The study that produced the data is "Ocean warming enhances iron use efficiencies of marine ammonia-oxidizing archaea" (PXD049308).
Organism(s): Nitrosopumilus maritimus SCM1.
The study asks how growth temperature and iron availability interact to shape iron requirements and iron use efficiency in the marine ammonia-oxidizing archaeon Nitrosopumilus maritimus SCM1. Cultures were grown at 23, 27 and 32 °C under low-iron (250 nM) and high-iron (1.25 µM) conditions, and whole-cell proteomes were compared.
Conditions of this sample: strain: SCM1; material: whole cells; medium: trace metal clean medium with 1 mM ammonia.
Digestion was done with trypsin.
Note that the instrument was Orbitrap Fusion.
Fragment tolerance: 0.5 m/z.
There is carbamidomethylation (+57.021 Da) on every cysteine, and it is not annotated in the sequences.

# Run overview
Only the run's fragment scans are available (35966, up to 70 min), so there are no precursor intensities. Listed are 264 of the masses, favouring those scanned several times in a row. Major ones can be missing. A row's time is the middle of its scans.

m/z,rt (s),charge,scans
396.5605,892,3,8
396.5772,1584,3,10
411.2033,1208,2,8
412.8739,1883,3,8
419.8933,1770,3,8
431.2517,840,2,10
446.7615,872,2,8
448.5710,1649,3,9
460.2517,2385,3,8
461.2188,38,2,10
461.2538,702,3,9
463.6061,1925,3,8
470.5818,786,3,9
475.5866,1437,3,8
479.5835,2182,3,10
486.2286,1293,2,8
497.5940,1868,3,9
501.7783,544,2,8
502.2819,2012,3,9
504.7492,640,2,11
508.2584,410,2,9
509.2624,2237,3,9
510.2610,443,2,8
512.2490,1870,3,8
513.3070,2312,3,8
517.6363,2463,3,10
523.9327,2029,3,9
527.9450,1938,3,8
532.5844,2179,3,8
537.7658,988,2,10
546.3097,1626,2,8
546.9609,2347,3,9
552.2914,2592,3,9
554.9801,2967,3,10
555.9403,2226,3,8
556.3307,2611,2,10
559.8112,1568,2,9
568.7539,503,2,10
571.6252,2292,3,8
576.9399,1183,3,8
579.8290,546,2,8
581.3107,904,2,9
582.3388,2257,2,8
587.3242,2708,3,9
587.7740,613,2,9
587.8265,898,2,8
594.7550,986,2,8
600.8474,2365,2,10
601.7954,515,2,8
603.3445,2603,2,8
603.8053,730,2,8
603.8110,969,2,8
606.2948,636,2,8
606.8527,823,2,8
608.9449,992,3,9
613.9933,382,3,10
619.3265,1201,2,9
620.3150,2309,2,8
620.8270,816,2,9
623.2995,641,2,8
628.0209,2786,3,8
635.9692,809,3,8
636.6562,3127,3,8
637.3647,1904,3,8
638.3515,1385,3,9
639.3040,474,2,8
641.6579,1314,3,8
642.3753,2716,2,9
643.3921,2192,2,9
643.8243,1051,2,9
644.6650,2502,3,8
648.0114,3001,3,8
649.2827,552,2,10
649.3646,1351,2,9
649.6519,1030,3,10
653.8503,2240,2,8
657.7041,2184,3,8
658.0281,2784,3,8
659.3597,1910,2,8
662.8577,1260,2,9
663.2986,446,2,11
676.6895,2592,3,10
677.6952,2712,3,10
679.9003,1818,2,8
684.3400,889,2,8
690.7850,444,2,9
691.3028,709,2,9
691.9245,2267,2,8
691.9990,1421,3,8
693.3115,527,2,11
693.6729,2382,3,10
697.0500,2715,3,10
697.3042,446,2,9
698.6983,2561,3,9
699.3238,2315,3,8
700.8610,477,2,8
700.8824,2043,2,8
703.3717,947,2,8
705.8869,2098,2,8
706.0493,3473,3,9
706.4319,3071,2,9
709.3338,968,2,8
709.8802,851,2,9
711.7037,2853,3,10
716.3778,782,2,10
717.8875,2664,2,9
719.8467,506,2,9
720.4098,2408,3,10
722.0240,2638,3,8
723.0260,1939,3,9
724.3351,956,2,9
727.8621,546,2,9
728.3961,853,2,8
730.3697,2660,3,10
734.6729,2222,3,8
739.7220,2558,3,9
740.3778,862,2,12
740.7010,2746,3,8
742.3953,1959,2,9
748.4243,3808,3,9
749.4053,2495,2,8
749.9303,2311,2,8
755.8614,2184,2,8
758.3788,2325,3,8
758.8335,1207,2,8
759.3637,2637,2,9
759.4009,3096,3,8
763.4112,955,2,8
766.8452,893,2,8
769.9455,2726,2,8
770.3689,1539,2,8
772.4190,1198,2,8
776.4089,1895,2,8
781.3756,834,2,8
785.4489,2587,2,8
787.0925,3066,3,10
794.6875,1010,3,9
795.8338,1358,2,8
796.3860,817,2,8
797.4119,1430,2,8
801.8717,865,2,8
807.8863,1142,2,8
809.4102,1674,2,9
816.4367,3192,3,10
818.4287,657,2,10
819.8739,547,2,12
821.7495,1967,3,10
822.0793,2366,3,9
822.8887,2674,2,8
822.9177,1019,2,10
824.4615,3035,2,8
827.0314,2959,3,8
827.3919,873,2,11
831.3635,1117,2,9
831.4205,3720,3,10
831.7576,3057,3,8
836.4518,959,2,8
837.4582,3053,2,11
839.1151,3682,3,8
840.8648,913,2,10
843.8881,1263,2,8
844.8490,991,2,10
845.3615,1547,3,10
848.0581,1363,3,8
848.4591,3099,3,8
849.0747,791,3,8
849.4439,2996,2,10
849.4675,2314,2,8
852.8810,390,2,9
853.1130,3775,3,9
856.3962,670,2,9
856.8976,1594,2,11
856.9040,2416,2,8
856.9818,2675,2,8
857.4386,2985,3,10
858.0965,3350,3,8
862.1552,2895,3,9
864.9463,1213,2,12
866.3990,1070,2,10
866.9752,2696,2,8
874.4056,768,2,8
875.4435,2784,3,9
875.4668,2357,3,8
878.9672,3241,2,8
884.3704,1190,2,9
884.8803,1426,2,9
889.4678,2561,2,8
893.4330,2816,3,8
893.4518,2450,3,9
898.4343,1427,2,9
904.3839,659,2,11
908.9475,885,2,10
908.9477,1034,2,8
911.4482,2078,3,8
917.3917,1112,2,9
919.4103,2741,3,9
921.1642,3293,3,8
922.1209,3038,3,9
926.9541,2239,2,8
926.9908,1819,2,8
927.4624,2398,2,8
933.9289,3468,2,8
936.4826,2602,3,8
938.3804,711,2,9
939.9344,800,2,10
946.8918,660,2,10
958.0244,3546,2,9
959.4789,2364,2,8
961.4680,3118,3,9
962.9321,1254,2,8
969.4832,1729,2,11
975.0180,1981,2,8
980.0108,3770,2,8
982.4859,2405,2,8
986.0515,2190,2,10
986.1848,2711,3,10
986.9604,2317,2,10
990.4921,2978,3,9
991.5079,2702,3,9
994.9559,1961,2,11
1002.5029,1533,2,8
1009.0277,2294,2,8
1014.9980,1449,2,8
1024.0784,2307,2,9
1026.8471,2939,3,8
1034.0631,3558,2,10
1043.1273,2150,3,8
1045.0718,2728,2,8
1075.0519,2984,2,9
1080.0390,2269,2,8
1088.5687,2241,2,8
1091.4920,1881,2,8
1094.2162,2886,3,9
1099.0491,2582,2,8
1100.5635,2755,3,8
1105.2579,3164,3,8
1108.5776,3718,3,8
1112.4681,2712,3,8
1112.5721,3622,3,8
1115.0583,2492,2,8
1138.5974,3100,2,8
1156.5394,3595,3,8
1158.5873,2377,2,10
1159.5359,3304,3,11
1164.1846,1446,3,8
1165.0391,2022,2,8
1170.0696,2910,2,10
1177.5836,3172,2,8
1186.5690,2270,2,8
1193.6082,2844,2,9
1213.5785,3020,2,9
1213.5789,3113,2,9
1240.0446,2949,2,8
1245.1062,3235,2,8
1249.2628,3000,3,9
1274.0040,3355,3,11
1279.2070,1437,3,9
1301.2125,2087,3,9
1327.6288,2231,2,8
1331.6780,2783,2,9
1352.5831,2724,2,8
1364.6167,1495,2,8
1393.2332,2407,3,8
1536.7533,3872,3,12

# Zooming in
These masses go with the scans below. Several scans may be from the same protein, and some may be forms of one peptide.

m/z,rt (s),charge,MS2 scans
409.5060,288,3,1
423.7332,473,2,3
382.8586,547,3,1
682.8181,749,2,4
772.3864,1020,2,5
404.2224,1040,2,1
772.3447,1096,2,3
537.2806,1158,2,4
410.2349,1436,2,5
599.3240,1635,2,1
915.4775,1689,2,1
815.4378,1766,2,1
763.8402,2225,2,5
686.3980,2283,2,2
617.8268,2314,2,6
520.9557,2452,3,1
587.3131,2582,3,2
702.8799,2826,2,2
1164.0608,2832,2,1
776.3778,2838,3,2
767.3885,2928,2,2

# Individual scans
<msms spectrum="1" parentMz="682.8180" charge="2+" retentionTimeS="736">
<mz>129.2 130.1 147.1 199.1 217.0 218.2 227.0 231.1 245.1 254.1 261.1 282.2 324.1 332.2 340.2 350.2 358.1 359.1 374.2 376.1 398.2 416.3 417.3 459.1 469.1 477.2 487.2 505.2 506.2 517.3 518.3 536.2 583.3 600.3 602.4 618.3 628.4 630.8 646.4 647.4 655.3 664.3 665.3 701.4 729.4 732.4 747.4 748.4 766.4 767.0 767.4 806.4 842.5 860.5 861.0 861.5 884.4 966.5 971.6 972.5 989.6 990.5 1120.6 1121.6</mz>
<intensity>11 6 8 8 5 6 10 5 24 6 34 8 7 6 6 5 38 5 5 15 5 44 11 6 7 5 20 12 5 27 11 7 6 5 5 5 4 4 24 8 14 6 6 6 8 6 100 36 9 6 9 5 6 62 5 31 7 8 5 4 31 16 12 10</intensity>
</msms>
Annotation: {"y(1) +K": 147.1, "y(2) +A": 218.2, "y(4) +PT": 416.3, "y(5) +T": 517.3, "y(6) +E": 646.4, "y(7) +T": 747.4, "y(7)^2": 374.2, "y(8) +I": 860.5, "y(9) +E": 989.6, "y(10) +M": 1120.6, "b(2) +ED": 245.1, "b(3) +M": 376.1, "b(4) +E": 505.2, "b(5) +I": 618.3, "y(1)-H2O": 129.2, "y(4)-H2O": 398.2, "y(6)-H2O": 628.4, "y(7)-H2O": 729.4, "y(8)-H2O": 842.5, "y(9)-H2O": 971.6, "b(2)-H2O": 227.0, "b(3)-H2O": 358.1, "b(4)-H2O": 487.2, "b(5)-H2O": 600.3, "b(6)-H2O": 701.4, "a(2)": 217.0, "a(4)": 477.2, "y(4) iso1": 417.3, "b(4) iso1": 506.2, "y(5) iso1": 518.3, "y(6) iso1": 647.4, "y(7) iso1": 748.4, "y(9) iso1": 990.5, "y(10) iso1": 1121.6}
Putative peptide: EDMEITETPTAK 0.99

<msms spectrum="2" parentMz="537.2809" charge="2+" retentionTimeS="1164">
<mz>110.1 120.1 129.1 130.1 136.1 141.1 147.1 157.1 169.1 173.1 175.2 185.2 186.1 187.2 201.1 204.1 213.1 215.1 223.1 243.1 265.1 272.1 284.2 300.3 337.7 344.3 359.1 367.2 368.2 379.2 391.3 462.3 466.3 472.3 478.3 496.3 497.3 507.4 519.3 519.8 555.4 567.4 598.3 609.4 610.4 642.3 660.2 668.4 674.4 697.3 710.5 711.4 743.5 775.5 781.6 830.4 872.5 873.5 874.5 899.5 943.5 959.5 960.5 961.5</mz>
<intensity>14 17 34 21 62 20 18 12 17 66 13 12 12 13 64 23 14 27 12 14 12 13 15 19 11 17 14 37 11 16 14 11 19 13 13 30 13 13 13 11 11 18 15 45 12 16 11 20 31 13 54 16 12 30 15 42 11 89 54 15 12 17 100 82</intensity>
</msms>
Annotation: {"y(1) +K": 147.1, "y(2) +G": 204.1, "y(3) +Y": 367.2, "y(4) +E": 496.3, "y(5) +I": 609.4, "y(6) +T": 710.5, "y(7) +Y": 873.5, "y(8) +S": 960.5, "b(2) +IS": 201.1, "y(1)-H2O": 129.1, "y(2)-NH3": 187.2, "y(4)-H2O": 478.3, "y(8)-NH3": 943.5, "a(2)": 173.1, "a(8)": 899.5, "imm Y": 136.1, "y(3) iso1": 368.2, "y(4) iso1": 497.3, "y(5) iso1": 610.4, "y(6) iso1": 711.4, "y(7) iso1": 874.5}
Putative peptide: ISYTIEYGK 0.99

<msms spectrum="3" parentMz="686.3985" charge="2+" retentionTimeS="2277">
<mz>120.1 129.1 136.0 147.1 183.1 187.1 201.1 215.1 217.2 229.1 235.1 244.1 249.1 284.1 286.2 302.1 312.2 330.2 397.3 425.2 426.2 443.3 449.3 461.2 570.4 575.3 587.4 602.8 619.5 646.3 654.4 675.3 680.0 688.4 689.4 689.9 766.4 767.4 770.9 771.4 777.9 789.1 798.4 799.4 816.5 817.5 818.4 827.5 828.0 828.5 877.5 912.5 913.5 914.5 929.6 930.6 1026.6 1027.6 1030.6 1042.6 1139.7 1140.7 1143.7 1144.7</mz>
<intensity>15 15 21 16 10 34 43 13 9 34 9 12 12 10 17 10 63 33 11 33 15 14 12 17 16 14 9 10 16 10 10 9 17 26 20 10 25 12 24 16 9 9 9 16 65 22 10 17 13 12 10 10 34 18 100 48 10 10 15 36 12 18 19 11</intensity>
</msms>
Annotation: {"y(1) +K": 147.1, "y(4) +NSI": 461.2, "y(6) +NL": 688.4, "y(7) +Q": 816.5, "y(8) +I": 929.6, "y(9) +I": 1042.6, "y(10) +T": 1143.7, "b(2) +DL": 229.1, "b(3) +T": 330.2, "b(4) +I": 443.3, "b(7) +IQN": 798.4, "y(1)-H2O": 129.1, "y(7)-NH3": 799.4, "b(3)-H2O": 312.2, "b(4)-H2O": 425.2, "a(2)": 201.1, "a(3)": 302.1, "y(7) iso1": 817.5, "y(8) iso1": 930.6, "y(10) iso1": 1144.7}
Putative peptide: DLTIIQNLNSIK 0.99

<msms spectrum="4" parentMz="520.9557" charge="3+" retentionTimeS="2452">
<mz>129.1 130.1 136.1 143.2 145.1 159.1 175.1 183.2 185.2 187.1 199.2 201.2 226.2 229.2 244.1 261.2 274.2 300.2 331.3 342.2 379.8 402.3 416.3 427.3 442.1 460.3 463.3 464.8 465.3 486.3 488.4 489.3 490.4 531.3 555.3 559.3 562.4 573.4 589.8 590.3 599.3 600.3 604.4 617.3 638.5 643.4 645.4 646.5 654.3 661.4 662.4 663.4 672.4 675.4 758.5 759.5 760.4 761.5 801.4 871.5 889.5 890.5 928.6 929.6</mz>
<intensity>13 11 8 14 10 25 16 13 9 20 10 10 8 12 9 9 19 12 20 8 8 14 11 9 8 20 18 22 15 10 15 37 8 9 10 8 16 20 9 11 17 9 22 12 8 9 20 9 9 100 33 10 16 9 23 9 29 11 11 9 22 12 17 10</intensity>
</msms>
Annotation: {"y(1) +R": 175.1, "y(3) +IK": 416.3, "y(4) +D": 531.3, "y(5) +N": 645.4, "y(6) +L": 758.5, "y(7) +I": 871.5, "y(8) +G": 928.6, "y(8)^2": 464.8, "b(2) +SG": 145.1, "b(8)^2": 402.3, "b(11)^2 +LND": 573.4, "y(5) iso1": 646.5, "y(6) iso1": 759.5, "y(8) iso1": 929.6}
Putative peptide: SGNNFLGILNDIKR 0.90

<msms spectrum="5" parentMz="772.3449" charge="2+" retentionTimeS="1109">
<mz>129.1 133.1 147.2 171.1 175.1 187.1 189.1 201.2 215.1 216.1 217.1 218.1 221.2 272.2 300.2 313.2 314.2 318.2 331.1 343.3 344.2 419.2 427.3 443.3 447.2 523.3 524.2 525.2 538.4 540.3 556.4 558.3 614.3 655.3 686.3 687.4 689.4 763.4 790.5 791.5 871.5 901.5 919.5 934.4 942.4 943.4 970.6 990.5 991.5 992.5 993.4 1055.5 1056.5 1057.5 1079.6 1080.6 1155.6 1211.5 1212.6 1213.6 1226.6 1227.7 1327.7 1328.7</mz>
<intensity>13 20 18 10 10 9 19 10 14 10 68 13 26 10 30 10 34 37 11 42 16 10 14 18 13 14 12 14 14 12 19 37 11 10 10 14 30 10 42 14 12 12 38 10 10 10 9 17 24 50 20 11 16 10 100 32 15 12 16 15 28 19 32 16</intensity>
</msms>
Annotation: {"y(1) +K": 147.2, "y(3) +PV": 343.3, "y(6) +GGT": 558.3, "y(7) +M": 689.4, "y(8) +T": 790.5, "y(9) +E": 919.5, "y(10) +C": 1079.6, "y(11) +F": 1226.6, "y(12) +T": 1327.7, "b(2) +SE": 217.1, "b(3) +T": 318.2, "y(1)-H2O": 129.1, "y(4)-NH3": 427.3, "y(9)-H2O": 901.5, "b(3)-H2O": 300.2, "b(4)-H2O": 447.2, "a(2)": 189.1, "y(6)-H2O or y(10)^2": 540.3, "precursor-H2O^2": 763.4, "y(8) iso1": 791.5, "y(10) iso1": 1080.6, "y(11) iso1": 1227.7, "y(12) iso1": 1328.7}
Putative peptide: SETFCETMGGTPVK 0.99

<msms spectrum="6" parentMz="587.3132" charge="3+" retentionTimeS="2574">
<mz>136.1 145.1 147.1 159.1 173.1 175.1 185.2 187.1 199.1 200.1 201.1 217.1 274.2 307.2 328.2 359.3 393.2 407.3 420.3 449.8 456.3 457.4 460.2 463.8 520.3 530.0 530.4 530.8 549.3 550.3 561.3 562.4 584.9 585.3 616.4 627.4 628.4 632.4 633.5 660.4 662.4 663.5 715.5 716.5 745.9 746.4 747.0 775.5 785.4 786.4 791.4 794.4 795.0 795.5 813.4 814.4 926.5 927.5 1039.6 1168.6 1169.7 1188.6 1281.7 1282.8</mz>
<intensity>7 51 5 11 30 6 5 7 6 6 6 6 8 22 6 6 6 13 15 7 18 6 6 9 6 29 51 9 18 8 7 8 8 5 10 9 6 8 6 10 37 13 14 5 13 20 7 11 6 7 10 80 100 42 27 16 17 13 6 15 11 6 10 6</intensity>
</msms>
Annotation: {"y(1) +K": 147.1, "y(2) +C": 307.2, "y(3) +L": 420.3, "y(4) +E": 549.3, "y(5) +L": 662.4, "y(6) +I": 775.5, "y(11)^2": 746.4, "y(12)^2 +P": 794.4, "y(12)^3": 530.4, "b(2) +TA": 173.1, "y(9)-H2O^2": 585.3, "y(12)-H2O^2": 785.4, "a(2)": 145.1, "imm W": 159.1, "y(4) iso1": 550.3, "y(5) iso1": 663.5}
Putative peptide: TAPFRPEWILELCK 0.99

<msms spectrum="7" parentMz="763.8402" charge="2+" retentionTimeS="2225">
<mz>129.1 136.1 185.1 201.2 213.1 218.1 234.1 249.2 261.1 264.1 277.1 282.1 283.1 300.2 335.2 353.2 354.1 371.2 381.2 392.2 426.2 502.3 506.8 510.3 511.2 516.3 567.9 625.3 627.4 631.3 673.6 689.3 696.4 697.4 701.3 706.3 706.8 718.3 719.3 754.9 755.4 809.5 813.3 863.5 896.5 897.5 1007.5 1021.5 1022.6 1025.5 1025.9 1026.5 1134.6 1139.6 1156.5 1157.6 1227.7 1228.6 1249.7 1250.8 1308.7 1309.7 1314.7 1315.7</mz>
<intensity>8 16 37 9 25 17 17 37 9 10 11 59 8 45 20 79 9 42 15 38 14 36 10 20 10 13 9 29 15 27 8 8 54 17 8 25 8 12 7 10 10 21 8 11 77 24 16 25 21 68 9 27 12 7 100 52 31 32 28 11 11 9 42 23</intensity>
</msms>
Annotation: {"y(2) +SK": 234.1, "y(3) +F": 381.2, "y(4) +E": 510.3, "y(5) +D": 625.3, "y(6) +A": 696.4, "y(7) +I": 809.5, "y(8) +S": 896.5, "y(9) +E": 1025.5, "y(10) +M": 1156.5, "y(11) +A": 1227.7, "y(12) +S": 1314.7, "y(13)^2 +P": 706.3, "b(2) +DP": 213.1, "b(3) +S": 300.2, "b(4) +A": 371.2, "b(5) +M": 502.3, "b(6) +E": 631.3, "b(7) +S": 718.3, "y(1)-H2O": 129.1, "y(9)-H2O": 1007.5, "y(10)-NH3": 1139.6, "b(3)-H2O": 282.1, "b(4)-H2O": 353.2, "b(8)-H2O": 813.3, "a(2)": 185.1, "precursor-H2O^2": 754.9, "b(4)-H2O iso1": 354.1, "y(6) iso1": 697.4, "b(7) iso1": 719.3, "y(8) iso1": 897.5, "y(10) iso1": 1157.6, "y(12) iso1": 1315.7}
Putative peptide: DPSAMESIADEFSK 0.99

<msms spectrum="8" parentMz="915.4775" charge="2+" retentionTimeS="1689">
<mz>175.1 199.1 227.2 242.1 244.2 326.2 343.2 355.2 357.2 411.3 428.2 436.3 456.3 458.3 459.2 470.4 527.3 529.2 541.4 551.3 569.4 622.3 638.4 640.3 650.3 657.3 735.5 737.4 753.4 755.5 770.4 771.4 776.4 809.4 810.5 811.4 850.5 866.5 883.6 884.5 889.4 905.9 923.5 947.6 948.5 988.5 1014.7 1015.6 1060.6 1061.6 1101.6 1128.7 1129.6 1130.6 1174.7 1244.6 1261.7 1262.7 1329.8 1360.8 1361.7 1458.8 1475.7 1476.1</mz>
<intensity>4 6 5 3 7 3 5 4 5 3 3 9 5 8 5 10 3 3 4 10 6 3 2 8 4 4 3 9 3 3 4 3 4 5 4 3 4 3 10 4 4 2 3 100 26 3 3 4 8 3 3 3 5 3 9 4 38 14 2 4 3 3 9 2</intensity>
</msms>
Annotation: {"y(1) +R": 175.1, "y(3) +TC": 436.3, "y(4) +D": 551.3, "y(5) +V": 650.3, "y(6) +S": 737.4, "y(7) +I": 850.5, "y(8) +P": 947.6, "y(9) +I": 1060.6, "y(10) +N": 1174.7, "y(11) +S": 1261.7, "y(12) +V": 1360.8, "y(13) +D": 1475.7, "b(2) +II": 227.2, "b(3) +Q": 355.2, "b(4) +D": 470.4, "b(5) +V": 569.4, "b(7) +SN": 770.4, "b(8) +I": 883.6, "y(11)-NH3": 1244.6, "y(13)-NH3": 1458.8, "b(6)-H2O": 638.4, "b(7)-NH3": 753.4, "b(8)-NH3": 866.5, "a(5)": 541.4, "b(8) iso1": 884.5, "y(8) iso1": 948.5, "y(9) iso1": 1061.6, "y(11) iso1": 1262.7, "y(12) iso1": 1361.7}
Putative peptide: IIQDVSNIPISVDTCR 0.99

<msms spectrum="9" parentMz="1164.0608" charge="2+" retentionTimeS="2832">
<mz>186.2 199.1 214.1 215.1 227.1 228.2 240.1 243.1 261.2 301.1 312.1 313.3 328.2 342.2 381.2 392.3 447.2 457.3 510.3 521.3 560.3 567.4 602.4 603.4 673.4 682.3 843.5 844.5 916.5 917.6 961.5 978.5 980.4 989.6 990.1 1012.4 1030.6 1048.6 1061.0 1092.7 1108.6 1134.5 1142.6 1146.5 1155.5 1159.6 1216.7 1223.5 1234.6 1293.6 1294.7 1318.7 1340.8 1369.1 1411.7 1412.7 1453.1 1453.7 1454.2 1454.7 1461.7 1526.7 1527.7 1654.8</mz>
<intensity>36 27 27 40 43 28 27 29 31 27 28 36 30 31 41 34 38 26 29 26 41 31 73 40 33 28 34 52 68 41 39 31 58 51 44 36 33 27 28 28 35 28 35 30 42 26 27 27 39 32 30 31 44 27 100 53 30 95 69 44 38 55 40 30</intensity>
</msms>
Annotation: {"y(3) +FSK": 381.2, "y(4) +E": 510.3, "y(13)": 1411.7, "y(14) +D": 1526.7, "y(15) +K": 1654.8, "y(18)^2 +PIL": 989.6, "b(4)": 447.2, "b(5) +I": 560.3, "b(6) +L": 673.4, "b(8) +KD": 916.5, "b(8) iso1": 917.6, "y(13) iso1": 1412.7, "y(14) iso1": 1527.7}
Putative peptide: DFSPILKDPSAMESIADEFSK 0.90

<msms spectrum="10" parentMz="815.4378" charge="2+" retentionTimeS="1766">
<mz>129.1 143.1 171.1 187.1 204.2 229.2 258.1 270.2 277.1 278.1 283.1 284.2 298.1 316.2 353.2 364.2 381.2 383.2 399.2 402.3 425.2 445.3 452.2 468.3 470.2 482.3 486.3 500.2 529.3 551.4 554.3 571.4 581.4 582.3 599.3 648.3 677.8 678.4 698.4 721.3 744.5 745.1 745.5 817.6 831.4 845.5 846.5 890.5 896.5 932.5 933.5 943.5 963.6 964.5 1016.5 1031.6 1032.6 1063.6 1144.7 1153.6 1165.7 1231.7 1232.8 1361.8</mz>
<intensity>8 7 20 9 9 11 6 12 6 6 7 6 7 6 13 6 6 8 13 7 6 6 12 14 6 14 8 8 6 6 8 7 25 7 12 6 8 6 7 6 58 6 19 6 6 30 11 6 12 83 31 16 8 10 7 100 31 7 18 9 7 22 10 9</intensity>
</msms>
Annotation: {"y(3) +NIR": 402.3, "y(6) +PMN": 744.5, "y(7) +T": 845.5, "y(8) +S": 932.5, "y(9) +V": 1031.6, "y(10) +I": 1144.7, "y(11) +S": 1231.7, "b(2) +AV": 171.1, "b(3) +V": 270.2, "b(4) +E": 399.2, "b(5) +S": 486.3, "b(6) +I": 599.3, "b(7) +V": 698.4, "b(4)-H2O": 381.2, "b(5)-H2O": 468.3, "b(6)-H2O": 581.4, "a(2)": 143.1, "a(6)": 571.4, "y(7) iso1": 846.5, "y(8) iso1": 933.5, "y(9) iso1": 1032.6, "y(11) iso1": 1232.8}
Putative peptide: AVVESIVSTPMNNIR 0.99

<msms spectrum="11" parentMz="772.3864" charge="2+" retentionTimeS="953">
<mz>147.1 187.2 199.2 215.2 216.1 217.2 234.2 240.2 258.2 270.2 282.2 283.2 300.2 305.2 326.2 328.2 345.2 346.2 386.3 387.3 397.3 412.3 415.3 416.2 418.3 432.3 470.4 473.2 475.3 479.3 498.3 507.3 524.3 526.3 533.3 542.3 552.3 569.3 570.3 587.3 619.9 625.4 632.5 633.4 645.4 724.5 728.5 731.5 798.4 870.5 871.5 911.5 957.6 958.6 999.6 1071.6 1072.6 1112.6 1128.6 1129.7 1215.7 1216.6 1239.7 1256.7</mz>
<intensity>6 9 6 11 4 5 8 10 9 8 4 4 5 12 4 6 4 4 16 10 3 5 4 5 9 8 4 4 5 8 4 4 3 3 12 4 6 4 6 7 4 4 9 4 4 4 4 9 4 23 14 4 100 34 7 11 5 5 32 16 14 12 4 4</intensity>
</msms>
Annotation: {"y(1) +K": 147.1, "y(2) +S": 234.2, "y(3) +A": 305.2, "y(4) +L": 418.3, "y(5) +D": 533.3, "y(6) +V": 632.5, "y(7) +V": 731.5, "y(9) +PE": 957.6, "y(9)^2": 479.3, "y(10) +N": 1071.6, "y(11) +G": 1128.6, "y(12) +Q": 1256.7, "b(4)": 416.2, "b(5) +G": 473.2, "b(6) +N": 587.3, "y(2)-NH3": 217.2, "b(3)-H2O": 270.2, "b(6)-H2O": 569.3, "b(6)-NH3": 570.3, "y(6) iso1": 633.4, "y(9) iso1": 958.6, "y(10) iso1": 1072.6, "y(11) iso1": 1129.7}
Putative peptide: ASEQGNPEVVDLASK 0.99

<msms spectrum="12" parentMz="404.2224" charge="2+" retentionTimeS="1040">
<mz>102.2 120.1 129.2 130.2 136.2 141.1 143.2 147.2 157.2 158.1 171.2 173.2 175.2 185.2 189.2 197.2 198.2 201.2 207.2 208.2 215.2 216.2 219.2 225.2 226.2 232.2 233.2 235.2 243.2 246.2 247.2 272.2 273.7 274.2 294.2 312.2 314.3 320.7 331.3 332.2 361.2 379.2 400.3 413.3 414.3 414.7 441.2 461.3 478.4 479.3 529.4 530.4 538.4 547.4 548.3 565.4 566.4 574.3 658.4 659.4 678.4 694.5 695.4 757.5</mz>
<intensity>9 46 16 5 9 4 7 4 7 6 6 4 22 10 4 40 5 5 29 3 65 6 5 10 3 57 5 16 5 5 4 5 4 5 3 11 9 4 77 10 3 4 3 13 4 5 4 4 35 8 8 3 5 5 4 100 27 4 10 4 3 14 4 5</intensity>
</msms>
Annotation: {"y(1) +R": 175.2, "y(2) +G": 232.2, "y(3) +V": 331.3, "y(4) +F": 478.4, "y(5) +S": 565.4, "y(6) +L": 678.4, "b(2) +EL": 243.2, "y(1)-H2O": 157.2, "y(3)-NH3": 314.3, "y(4)-NH3": 461.3, "y(5)-H2O": 547.4, "b(2)-H2O": 225.2, "b(3)-H2O": 312.2, "a(1)": 102.2, "a(2)": 215.2, "imm F": 120.1, "y(4) iso1": 479.3, "y(5) iso1": 566.4}
Putative peptide: ELSFVGR 0.99

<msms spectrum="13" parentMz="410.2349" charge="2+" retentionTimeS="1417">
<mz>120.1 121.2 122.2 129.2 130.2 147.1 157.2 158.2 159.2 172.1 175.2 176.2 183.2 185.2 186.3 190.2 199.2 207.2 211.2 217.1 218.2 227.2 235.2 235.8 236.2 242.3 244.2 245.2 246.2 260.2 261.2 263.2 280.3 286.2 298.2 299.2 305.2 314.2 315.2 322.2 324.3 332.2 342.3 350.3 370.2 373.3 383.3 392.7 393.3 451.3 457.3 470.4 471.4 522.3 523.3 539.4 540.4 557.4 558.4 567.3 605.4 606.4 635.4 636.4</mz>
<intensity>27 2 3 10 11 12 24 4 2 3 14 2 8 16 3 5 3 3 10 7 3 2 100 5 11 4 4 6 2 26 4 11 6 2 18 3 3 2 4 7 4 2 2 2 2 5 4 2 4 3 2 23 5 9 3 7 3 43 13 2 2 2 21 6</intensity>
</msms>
Annotation: {"y(1) +K": 147.1, "y(2) +L": 260.2, "y(3) +I": 373.3, "y(4) +P": 470.4, "y(5) +S": 557.4, "b(2) +DF": 263.2, "y(1)-H2O": 129.2, "y(1)-NH3": 130.2, "y(2)-H2O": 242.3, "y(5)-H2O": 539.4, "b(2)-H2O": 245.2, "b(3)-H2O": 332.2, "a(2)": 235.2, "a(3)": 322.2, "imm F": 120.1, "y(4) iso1": 471.4, "y(5) iso1": 558.4}
Putative peptide: DFSPILK 0.99

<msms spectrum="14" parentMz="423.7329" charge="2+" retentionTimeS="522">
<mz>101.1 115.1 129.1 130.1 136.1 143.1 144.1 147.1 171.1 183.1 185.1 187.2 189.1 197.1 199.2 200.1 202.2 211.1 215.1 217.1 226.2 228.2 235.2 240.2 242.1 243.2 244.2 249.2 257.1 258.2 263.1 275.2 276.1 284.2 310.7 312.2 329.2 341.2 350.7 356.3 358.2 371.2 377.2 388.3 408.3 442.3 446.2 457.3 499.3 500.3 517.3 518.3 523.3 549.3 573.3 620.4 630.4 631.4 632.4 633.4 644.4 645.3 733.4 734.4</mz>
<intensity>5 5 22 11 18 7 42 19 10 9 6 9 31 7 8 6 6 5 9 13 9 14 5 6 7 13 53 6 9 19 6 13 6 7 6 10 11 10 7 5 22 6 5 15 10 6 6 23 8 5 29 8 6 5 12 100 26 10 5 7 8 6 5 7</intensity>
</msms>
Annotation: {"y(1) +K": 147.1, "y(2) +Q": 275.2, "y(3) +I": 388.3, "y(4) +E": 517.3, "y(5) +I": 630.4, "b(2) +DT": 217.1, "y(1)-H2O": 129.1, "y(2)-H2O": 257.1, "y(2)-NH3": 258.2, "y(3)-NH3": 371.2, "y(4)-H2O": 499.3, "b(2)-H2O": 199.2, "b(3)-H2O": 312.2, "a(2)": 189.1, "y(4) iso1": 518.3, "y(5) iso1": 631.4}
Putative peptide: DTIEIQK 0.99

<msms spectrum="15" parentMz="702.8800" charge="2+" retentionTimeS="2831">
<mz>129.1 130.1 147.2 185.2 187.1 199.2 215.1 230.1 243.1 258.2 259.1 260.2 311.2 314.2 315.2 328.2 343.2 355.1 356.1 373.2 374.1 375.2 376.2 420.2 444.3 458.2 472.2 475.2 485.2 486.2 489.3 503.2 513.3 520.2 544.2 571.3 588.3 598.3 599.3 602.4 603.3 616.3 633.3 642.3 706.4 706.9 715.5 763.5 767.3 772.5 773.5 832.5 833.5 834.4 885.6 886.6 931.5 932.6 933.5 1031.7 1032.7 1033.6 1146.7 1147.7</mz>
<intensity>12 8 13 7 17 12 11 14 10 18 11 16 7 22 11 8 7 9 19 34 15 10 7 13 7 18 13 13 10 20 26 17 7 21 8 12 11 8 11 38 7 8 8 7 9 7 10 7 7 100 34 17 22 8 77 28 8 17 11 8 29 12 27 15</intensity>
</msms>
Compared with scan 4, the neutral mass is about 156.10 Da lighter. Moved by the same mass: scan 4's y(3) to 260.2 (y(2) here), y(4) to 375.2 (y(3) here), y(5) to 489.3 (y(4) here), y(6) to 602.4 (y(5) here), y(7) to 715.5 (y(6) here).
Annotation: {"y(1) +K": 147.2, "y(2) +I": 260.2, "y(3) +D": 375.2, "y(4) +N": 489.3, "y(5) +L": 602.4, "y(6) +I": 715.5, "y(7) +G": 772.5, "y(8) +L": 885.6, "y(9) +F": 1032.7, "y(10) +N": 1146.7, "b(3) +SGN": 259.1, "b(4) +N": 373.2, "b(5) +F": 520.2, "b(6) +L": 633.3, "y(1)-H2O": 129.1, "b(4)-H2O": 355.1, "b(4)-NH3": 356.1, "b(5)-NH3": 503.2, "b(6)-NH3": 616.3, "y(5) iso1": 603.3, "y(7) iso1": 773.5, "y(8) iso1": 886.6, "y(9) iso1": 1033.6, "y(10) iso1": 1147.7}
Putative peptide: SGNNFLGILNDIK 0.99

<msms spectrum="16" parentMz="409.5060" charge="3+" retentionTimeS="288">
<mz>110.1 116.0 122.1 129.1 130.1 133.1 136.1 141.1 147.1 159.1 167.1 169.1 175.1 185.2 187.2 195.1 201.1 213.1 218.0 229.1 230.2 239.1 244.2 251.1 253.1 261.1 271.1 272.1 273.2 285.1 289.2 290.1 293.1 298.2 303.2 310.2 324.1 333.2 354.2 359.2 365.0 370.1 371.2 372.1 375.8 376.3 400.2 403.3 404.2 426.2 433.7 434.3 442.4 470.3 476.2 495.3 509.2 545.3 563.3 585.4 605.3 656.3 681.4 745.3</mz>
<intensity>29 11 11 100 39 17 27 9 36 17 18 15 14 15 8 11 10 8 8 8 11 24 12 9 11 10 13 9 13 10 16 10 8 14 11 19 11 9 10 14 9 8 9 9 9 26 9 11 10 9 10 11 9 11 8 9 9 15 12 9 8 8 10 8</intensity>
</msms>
Annotation: {"y(1) +K": 147.1, "y(2) +W": 333.2, "y(3) +H": 470.3, "y(4) +D": 585.4, "y(4)^2": 293.1, "y(5) +C": 745.3, "y(8)^2 +HDQ": 563.3, "b(2) +TH": 239.1, "b(3) +D": 354.2, "y(1)-H2O": 129.1, "imm H": 110.1, "imm W": 159.1}
Putative peptide: THDQCDHWK 0.99

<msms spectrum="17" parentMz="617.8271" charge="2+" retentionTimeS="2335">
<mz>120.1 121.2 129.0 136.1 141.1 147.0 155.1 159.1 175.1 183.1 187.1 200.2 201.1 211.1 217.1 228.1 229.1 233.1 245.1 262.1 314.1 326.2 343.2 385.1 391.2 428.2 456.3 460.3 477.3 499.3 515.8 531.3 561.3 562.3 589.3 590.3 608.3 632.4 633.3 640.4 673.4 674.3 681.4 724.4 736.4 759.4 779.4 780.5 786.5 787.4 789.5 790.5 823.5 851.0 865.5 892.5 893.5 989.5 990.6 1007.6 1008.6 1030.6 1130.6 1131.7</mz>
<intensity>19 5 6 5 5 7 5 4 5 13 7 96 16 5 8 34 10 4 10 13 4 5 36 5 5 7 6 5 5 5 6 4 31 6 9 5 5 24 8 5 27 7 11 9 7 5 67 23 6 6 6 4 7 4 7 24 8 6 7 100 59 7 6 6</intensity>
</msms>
Annotation: {"y(1) +R": 175.1, "y(2) +S": 262.1, "y(3) +E": 391.2, "y(5) +GI": 561.3, "y(6) +A": 632.4, "y(7) +F": 779.4, "y(8) +I": 892.5, "y(9) +D": 1007.6, "b(2) +NI": 228.1, "b(3) +D": 343.2, "b(4) +I": 456.3, "b(6) +FA": 674.3, "y(2)-NH3": 245.1, "y(9)-H2O": 989.5, "y(9)-NH3": 990.6, "b(2)-NH3": 211.1, "b(3)-NH3": 326.2, "a(2)": 200.2, "a(4)": 428.2, "imm F": 120.1, "y(5) iso1": 562.3, "y(6) iso1": 633.3, "y(7) iso1": 780.5, "y(8) iso1": 893.5, "y(9) iso1": 1008.6}
Putative peptide: NIDIFAGIESR 0.99

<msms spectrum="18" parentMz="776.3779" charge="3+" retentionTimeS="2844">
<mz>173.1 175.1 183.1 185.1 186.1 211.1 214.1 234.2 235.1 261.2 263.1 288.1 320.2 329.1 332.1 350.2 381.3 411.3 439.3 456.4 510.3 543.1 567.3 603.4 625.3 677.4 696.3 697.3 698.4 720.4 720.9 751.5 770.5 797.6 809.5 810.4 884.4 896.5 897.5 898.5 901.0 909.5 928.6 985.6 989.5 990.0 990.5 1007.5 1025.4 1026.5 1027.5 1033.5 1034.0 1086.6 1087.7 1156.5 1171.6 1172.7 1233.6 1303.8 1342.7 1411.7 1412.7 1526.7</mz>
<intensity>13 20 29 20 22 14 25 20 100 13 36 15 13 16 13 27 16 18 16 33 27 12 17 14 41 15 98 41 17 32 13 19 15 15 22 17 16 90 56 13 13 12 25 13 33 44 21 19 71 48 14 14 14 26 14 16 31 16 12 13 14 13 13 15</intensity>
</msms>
The same neutral mass as scan 9, at another charge and at about the same time. Recurring here: scan 9's y(3), y(4), y(13), y(14) and y(18)^2.
Annotation: {"y(2) +SK": 234.2, "y(3) +F": 381.3, "y(4) +E": 510.3, "y(5) +D": 625.3, "y(6) +A": 696.3, "y(7) +I": 809.5, "y(8) +S": 896.5, "y(9) +E": 1025.4, "y(10) +M": 1156.5, "y(13) +PSA": 1411.7, "y(14) +D": 1526.7, "y(16)^2 +LK": 884.4, "y(18)^2 +PI": 990.0, "b(2) +DF": 263.1, "b(3) +S": 350.2, "b(11)": 1171.6, "b(17)^2": 909.5, "y(9)-H2O": 1007.5, "b(3)-H2O": 332.1, "a(2)": 235.1, "a(9)": 985.6, "precursor-H2O^3": 770.5, "y(6) iso1": 697.3, "y(8) iso1": 897.5, "y(9) iso1": 1026.5, "b(11) iso1": 1172.7, "y(13) iso1": 1412.7}
Putative peptide: DFSPILKDPSAMESIADEFSK 0.99

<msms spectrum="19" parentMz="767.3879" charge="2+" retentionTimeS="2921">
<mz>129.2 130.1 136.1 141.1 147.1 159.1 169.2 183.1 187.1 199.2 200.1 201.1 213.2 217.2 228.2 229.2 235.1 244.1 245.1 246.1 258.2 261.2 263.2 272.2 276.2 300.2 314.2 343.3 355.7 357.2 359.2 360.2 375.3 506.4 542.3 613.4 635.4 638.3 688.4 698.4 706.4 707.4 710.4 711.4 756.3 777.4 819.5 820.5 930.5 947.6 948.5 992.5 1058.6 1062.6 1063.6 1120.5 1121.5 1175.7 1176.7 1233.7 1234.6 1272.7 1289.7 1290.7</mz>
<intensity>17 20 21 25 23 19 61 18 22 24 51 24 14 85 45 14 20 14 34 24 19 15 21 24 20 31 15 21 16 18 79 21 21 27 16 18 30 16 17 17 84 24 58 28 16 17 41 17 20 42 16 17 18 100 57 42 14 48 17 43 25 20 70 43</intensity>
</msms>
Annotation: {"y(1) +K": 147.1, "y(2) +E": 276.2, "y(3) +V": 375.3, "y(4) +M": 506.4, "y(5) +E": 635.4, "y(6) +A": 706.4, "y(7) +I": 819.5, "y(8) +Q": 947.6, "y(9) +D": 1062.6, "y(10) +L": 1175.7, "y(11) +N": 1289.7, "b(2) +LM": 245.1, "b(3) +N": 359.2, "y(1)-H2O": 129.2, "y(1)-NH3": 130.1, "y(2)-H2O": 258.2, "y(3)-H2O": 357.2, "y(6)-H2O": 688.4, "y(8)-NH3": 930.5, "b(6)-NH3": 698.4, "a(2)": 217.2, "b(3) iso1": 360.2, "y(6) iso1": 707.4, "y(7) iso1": 820.5, "y(8) iso1": 948.5, "y(9) iso1": 1063.6, "y(10) iso1": 1176.7, "y(11) iso1": 1290.7}
Putative peptide: LMNLDQIAEMVEK 0.99

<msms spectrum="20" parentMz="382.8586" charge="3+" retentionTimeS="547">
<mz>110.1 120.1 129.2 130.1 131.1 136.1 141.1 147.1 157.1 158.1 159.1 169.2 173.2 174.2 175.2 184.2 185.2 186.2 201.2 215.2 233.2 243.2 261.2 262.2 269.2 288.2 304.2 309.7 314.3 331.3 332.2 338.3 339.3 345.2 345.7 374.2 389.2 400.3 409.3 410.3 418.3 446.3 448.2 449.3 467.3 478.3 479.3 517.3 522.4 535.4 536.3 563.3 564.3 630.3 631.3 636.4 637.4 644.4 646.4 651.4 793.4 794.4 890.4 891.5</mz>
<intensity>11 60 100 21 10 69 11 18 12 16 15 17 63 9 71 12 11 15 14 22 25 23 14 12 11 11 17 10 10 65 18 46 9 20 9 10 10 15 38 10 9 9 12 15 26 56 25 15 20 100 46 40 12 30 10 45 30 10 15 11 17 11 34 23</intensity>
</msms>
Annotation: {"y(1) +R": 175.2, "y(2) +Y": 338.3, "y(3) +E": 467.3, "y(4) +Y": 630.3, "y(5) +Y": 793.4, "y(6) +P": 890.4, "b(2) +AG": 129.2, "b(5) +KPY": 517.3, "y(1)-H2O": 157.1, "y(1)-NH3": 158.1, "y(3)-H2O": 449.3, "imm Y": 136.1, "y(4) iso1": 631.3, "y(5) iso1": 794.4, "y(6) iso1": 891.5}
Putative peptide: AGKPYYEYR 0.99

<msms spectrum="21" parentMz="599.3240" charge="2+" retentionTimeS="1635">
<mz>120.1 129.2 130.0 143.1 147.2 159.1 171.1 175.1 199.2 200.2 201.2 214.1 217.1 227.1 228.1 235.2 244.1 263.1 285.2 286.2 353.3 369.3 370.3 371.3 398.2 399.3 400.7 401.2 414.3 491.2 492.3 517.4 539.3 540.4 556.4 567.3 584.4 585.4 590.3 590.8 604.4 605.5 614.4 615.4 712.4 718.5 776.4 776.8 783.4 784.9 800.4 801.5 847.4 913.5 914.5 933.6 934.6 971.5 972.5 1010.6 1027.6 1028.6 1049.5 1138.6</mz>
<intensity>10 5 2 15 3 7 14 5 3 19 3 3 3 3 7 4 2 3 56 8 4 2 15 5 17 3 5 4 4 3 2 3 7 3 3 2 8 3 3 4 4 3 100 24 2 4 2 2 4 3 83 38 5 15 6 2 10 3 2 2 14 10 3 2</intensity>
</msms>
Annotation: {"y(1) +R": 175.1, "y(4) +VNE": 517.4, "y(5) +P": 614.4, "y(6) +W": 800.4, "y(7) +I": 913.5, "y(8) +N": 1027.6, "b(2) +AV": 171.1, "b(3) +N": 285.2, "b(4) +I": 398.2, "b(5) +W": 584.4, "y(6)-NH3": 783.4, "y(8)-NH3": 1010.6, "b(5)-NH3": 567.3, "a(2)": 143.1, "a(4)": 370.3, "a(5)": 556.4, "imm W": 159.1, "b(4) iso1": 399.3, "b(5) iso1": 585.4, "y(5) iso1": 615.4, "y(6) iso1": 801.5, "y(7) iso1": 914.5, "y(8) iso1": 1028.6}
Putative peptide: AVNIWPVNER 0.99

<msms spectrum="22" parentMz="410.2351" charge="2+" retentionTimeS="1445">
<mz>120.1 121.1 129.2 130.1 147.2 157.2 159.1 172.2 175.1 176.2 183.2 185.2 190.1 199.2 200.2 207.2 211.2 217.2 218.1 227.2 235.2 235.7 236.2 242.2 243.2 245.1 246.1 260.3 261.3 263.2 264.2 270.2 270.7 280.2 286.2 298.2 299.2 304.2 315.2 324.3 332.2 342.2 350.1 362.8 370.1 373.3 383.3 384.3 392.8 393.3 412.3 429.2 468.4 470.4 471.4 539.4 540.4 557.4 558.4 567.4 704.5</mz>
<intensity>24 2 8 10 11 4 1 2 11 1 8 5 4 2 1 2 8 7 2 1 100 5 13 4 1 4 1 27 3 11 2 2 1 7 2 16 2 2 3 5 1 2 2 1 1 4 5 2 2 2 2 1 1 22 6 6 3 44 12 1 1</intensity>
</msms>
The same precursor as scan 13 and at about the same time. Recurring here: that scan's b(2), y(1), y(2), y(3), y(4) and y(5).
Annotation: {"y(1) +K": 147.2, "y(2) +L": 260.3, "y(3) +I": 373.3, "y(4) +P": 470.4, "y(4)^2": 235.7, "y(5) +S": 557.4, "b(2) +DF": 263.2, "y(1)-H2O": 129.2, "y(1)-NH3": 130.1, "y(2)-H2O": 242.2, "y(5)-H2O": 539.4, "b(2)-H2O": 245.1, "a(2)": 235.2, "imm F": 120.1, "y(4) iso1": 471.4, "y(5) iso1": 558.4}
Putative peptide: DFSPILK 0.99

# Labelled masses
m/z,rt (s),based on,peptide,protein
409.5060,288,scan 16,THDQCDHWK,mpnS
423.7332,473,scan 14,DTIEIQK,apt
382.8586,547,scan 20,AGKPYYEYR,mpnS
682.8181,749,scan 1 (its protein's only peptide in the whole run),EDMEITETPTAK,Uncharacterized protein (A9A5S5) (rests on one peptide)
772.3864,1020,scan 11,ASEQGNPEVVDLASK,hemA
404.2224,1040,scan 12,ELSFVGR,mpnS
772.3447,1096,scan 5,SETFCETMGGTPVK,hemA
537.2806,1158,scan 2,ISYTIEYGK,apt
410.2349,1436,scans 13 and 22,DFSPILK,apt
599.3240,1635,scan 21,AVNIWPVNER,mpnS
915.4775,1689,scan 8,IIQDVSNIPISVDTCR,dihydropteroate synthase (A9A5Y8)
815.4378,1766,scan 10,AVVESIVSTPMNNIR,hemA
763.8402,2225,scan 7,DPSAMESIADEFSK,apt
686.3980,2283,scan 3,DLTIIQNLNSIK,dihydropteroate synthase (A9A5Y8)
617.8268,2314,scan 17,NIDIFAGIESR,apt
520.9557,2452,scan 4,SGNNFLGILNDIKR,mpnS
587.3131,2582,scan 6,TAPFRPEWILELCK,mpnS
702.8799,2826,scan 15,SGNNFLGILNDIK,mpnS
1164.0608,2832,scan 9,DFSPILKDPSAMESIADEFSK,apt
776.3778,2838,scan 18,DFSPILKDPSAMESIADEFSK,apt
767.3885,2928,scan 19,LMNLDQIAEMVEK,hemA

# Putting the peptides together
- Scans 2, 7, 9, 13, 14, 17, 18 and 22: 6 peptides of Adenine phosphoribosyltransferase (apt, A9A3N4). These scans cover residues 22-42, 48-58 and 90-105 of its 170 residues.
- Scans 3 and 8: 2 peptides of dihydropteroate synthase (Nmar_1570, A9A5Y8). These scans cover residues 85-100 and 205-216 of its 281 residues.
- Scans 4, 6, 12, 15, 16, 20 and 21: 7 peptides of Methylphosphonate synthase (mpnS, A9A1T2). These scans cover residues 16-29, 63-72, 103-111, 118-131, 315-323 and 430-436 of its 457 residues.
- Scans 5, 10, 11 and 19: 4 peptides of Glutamyl-tRNA reductase (hemA, A9A1Z3). These scans cover residues 216-229, 293-305, 380-394 and 396-410 of its 421 residues.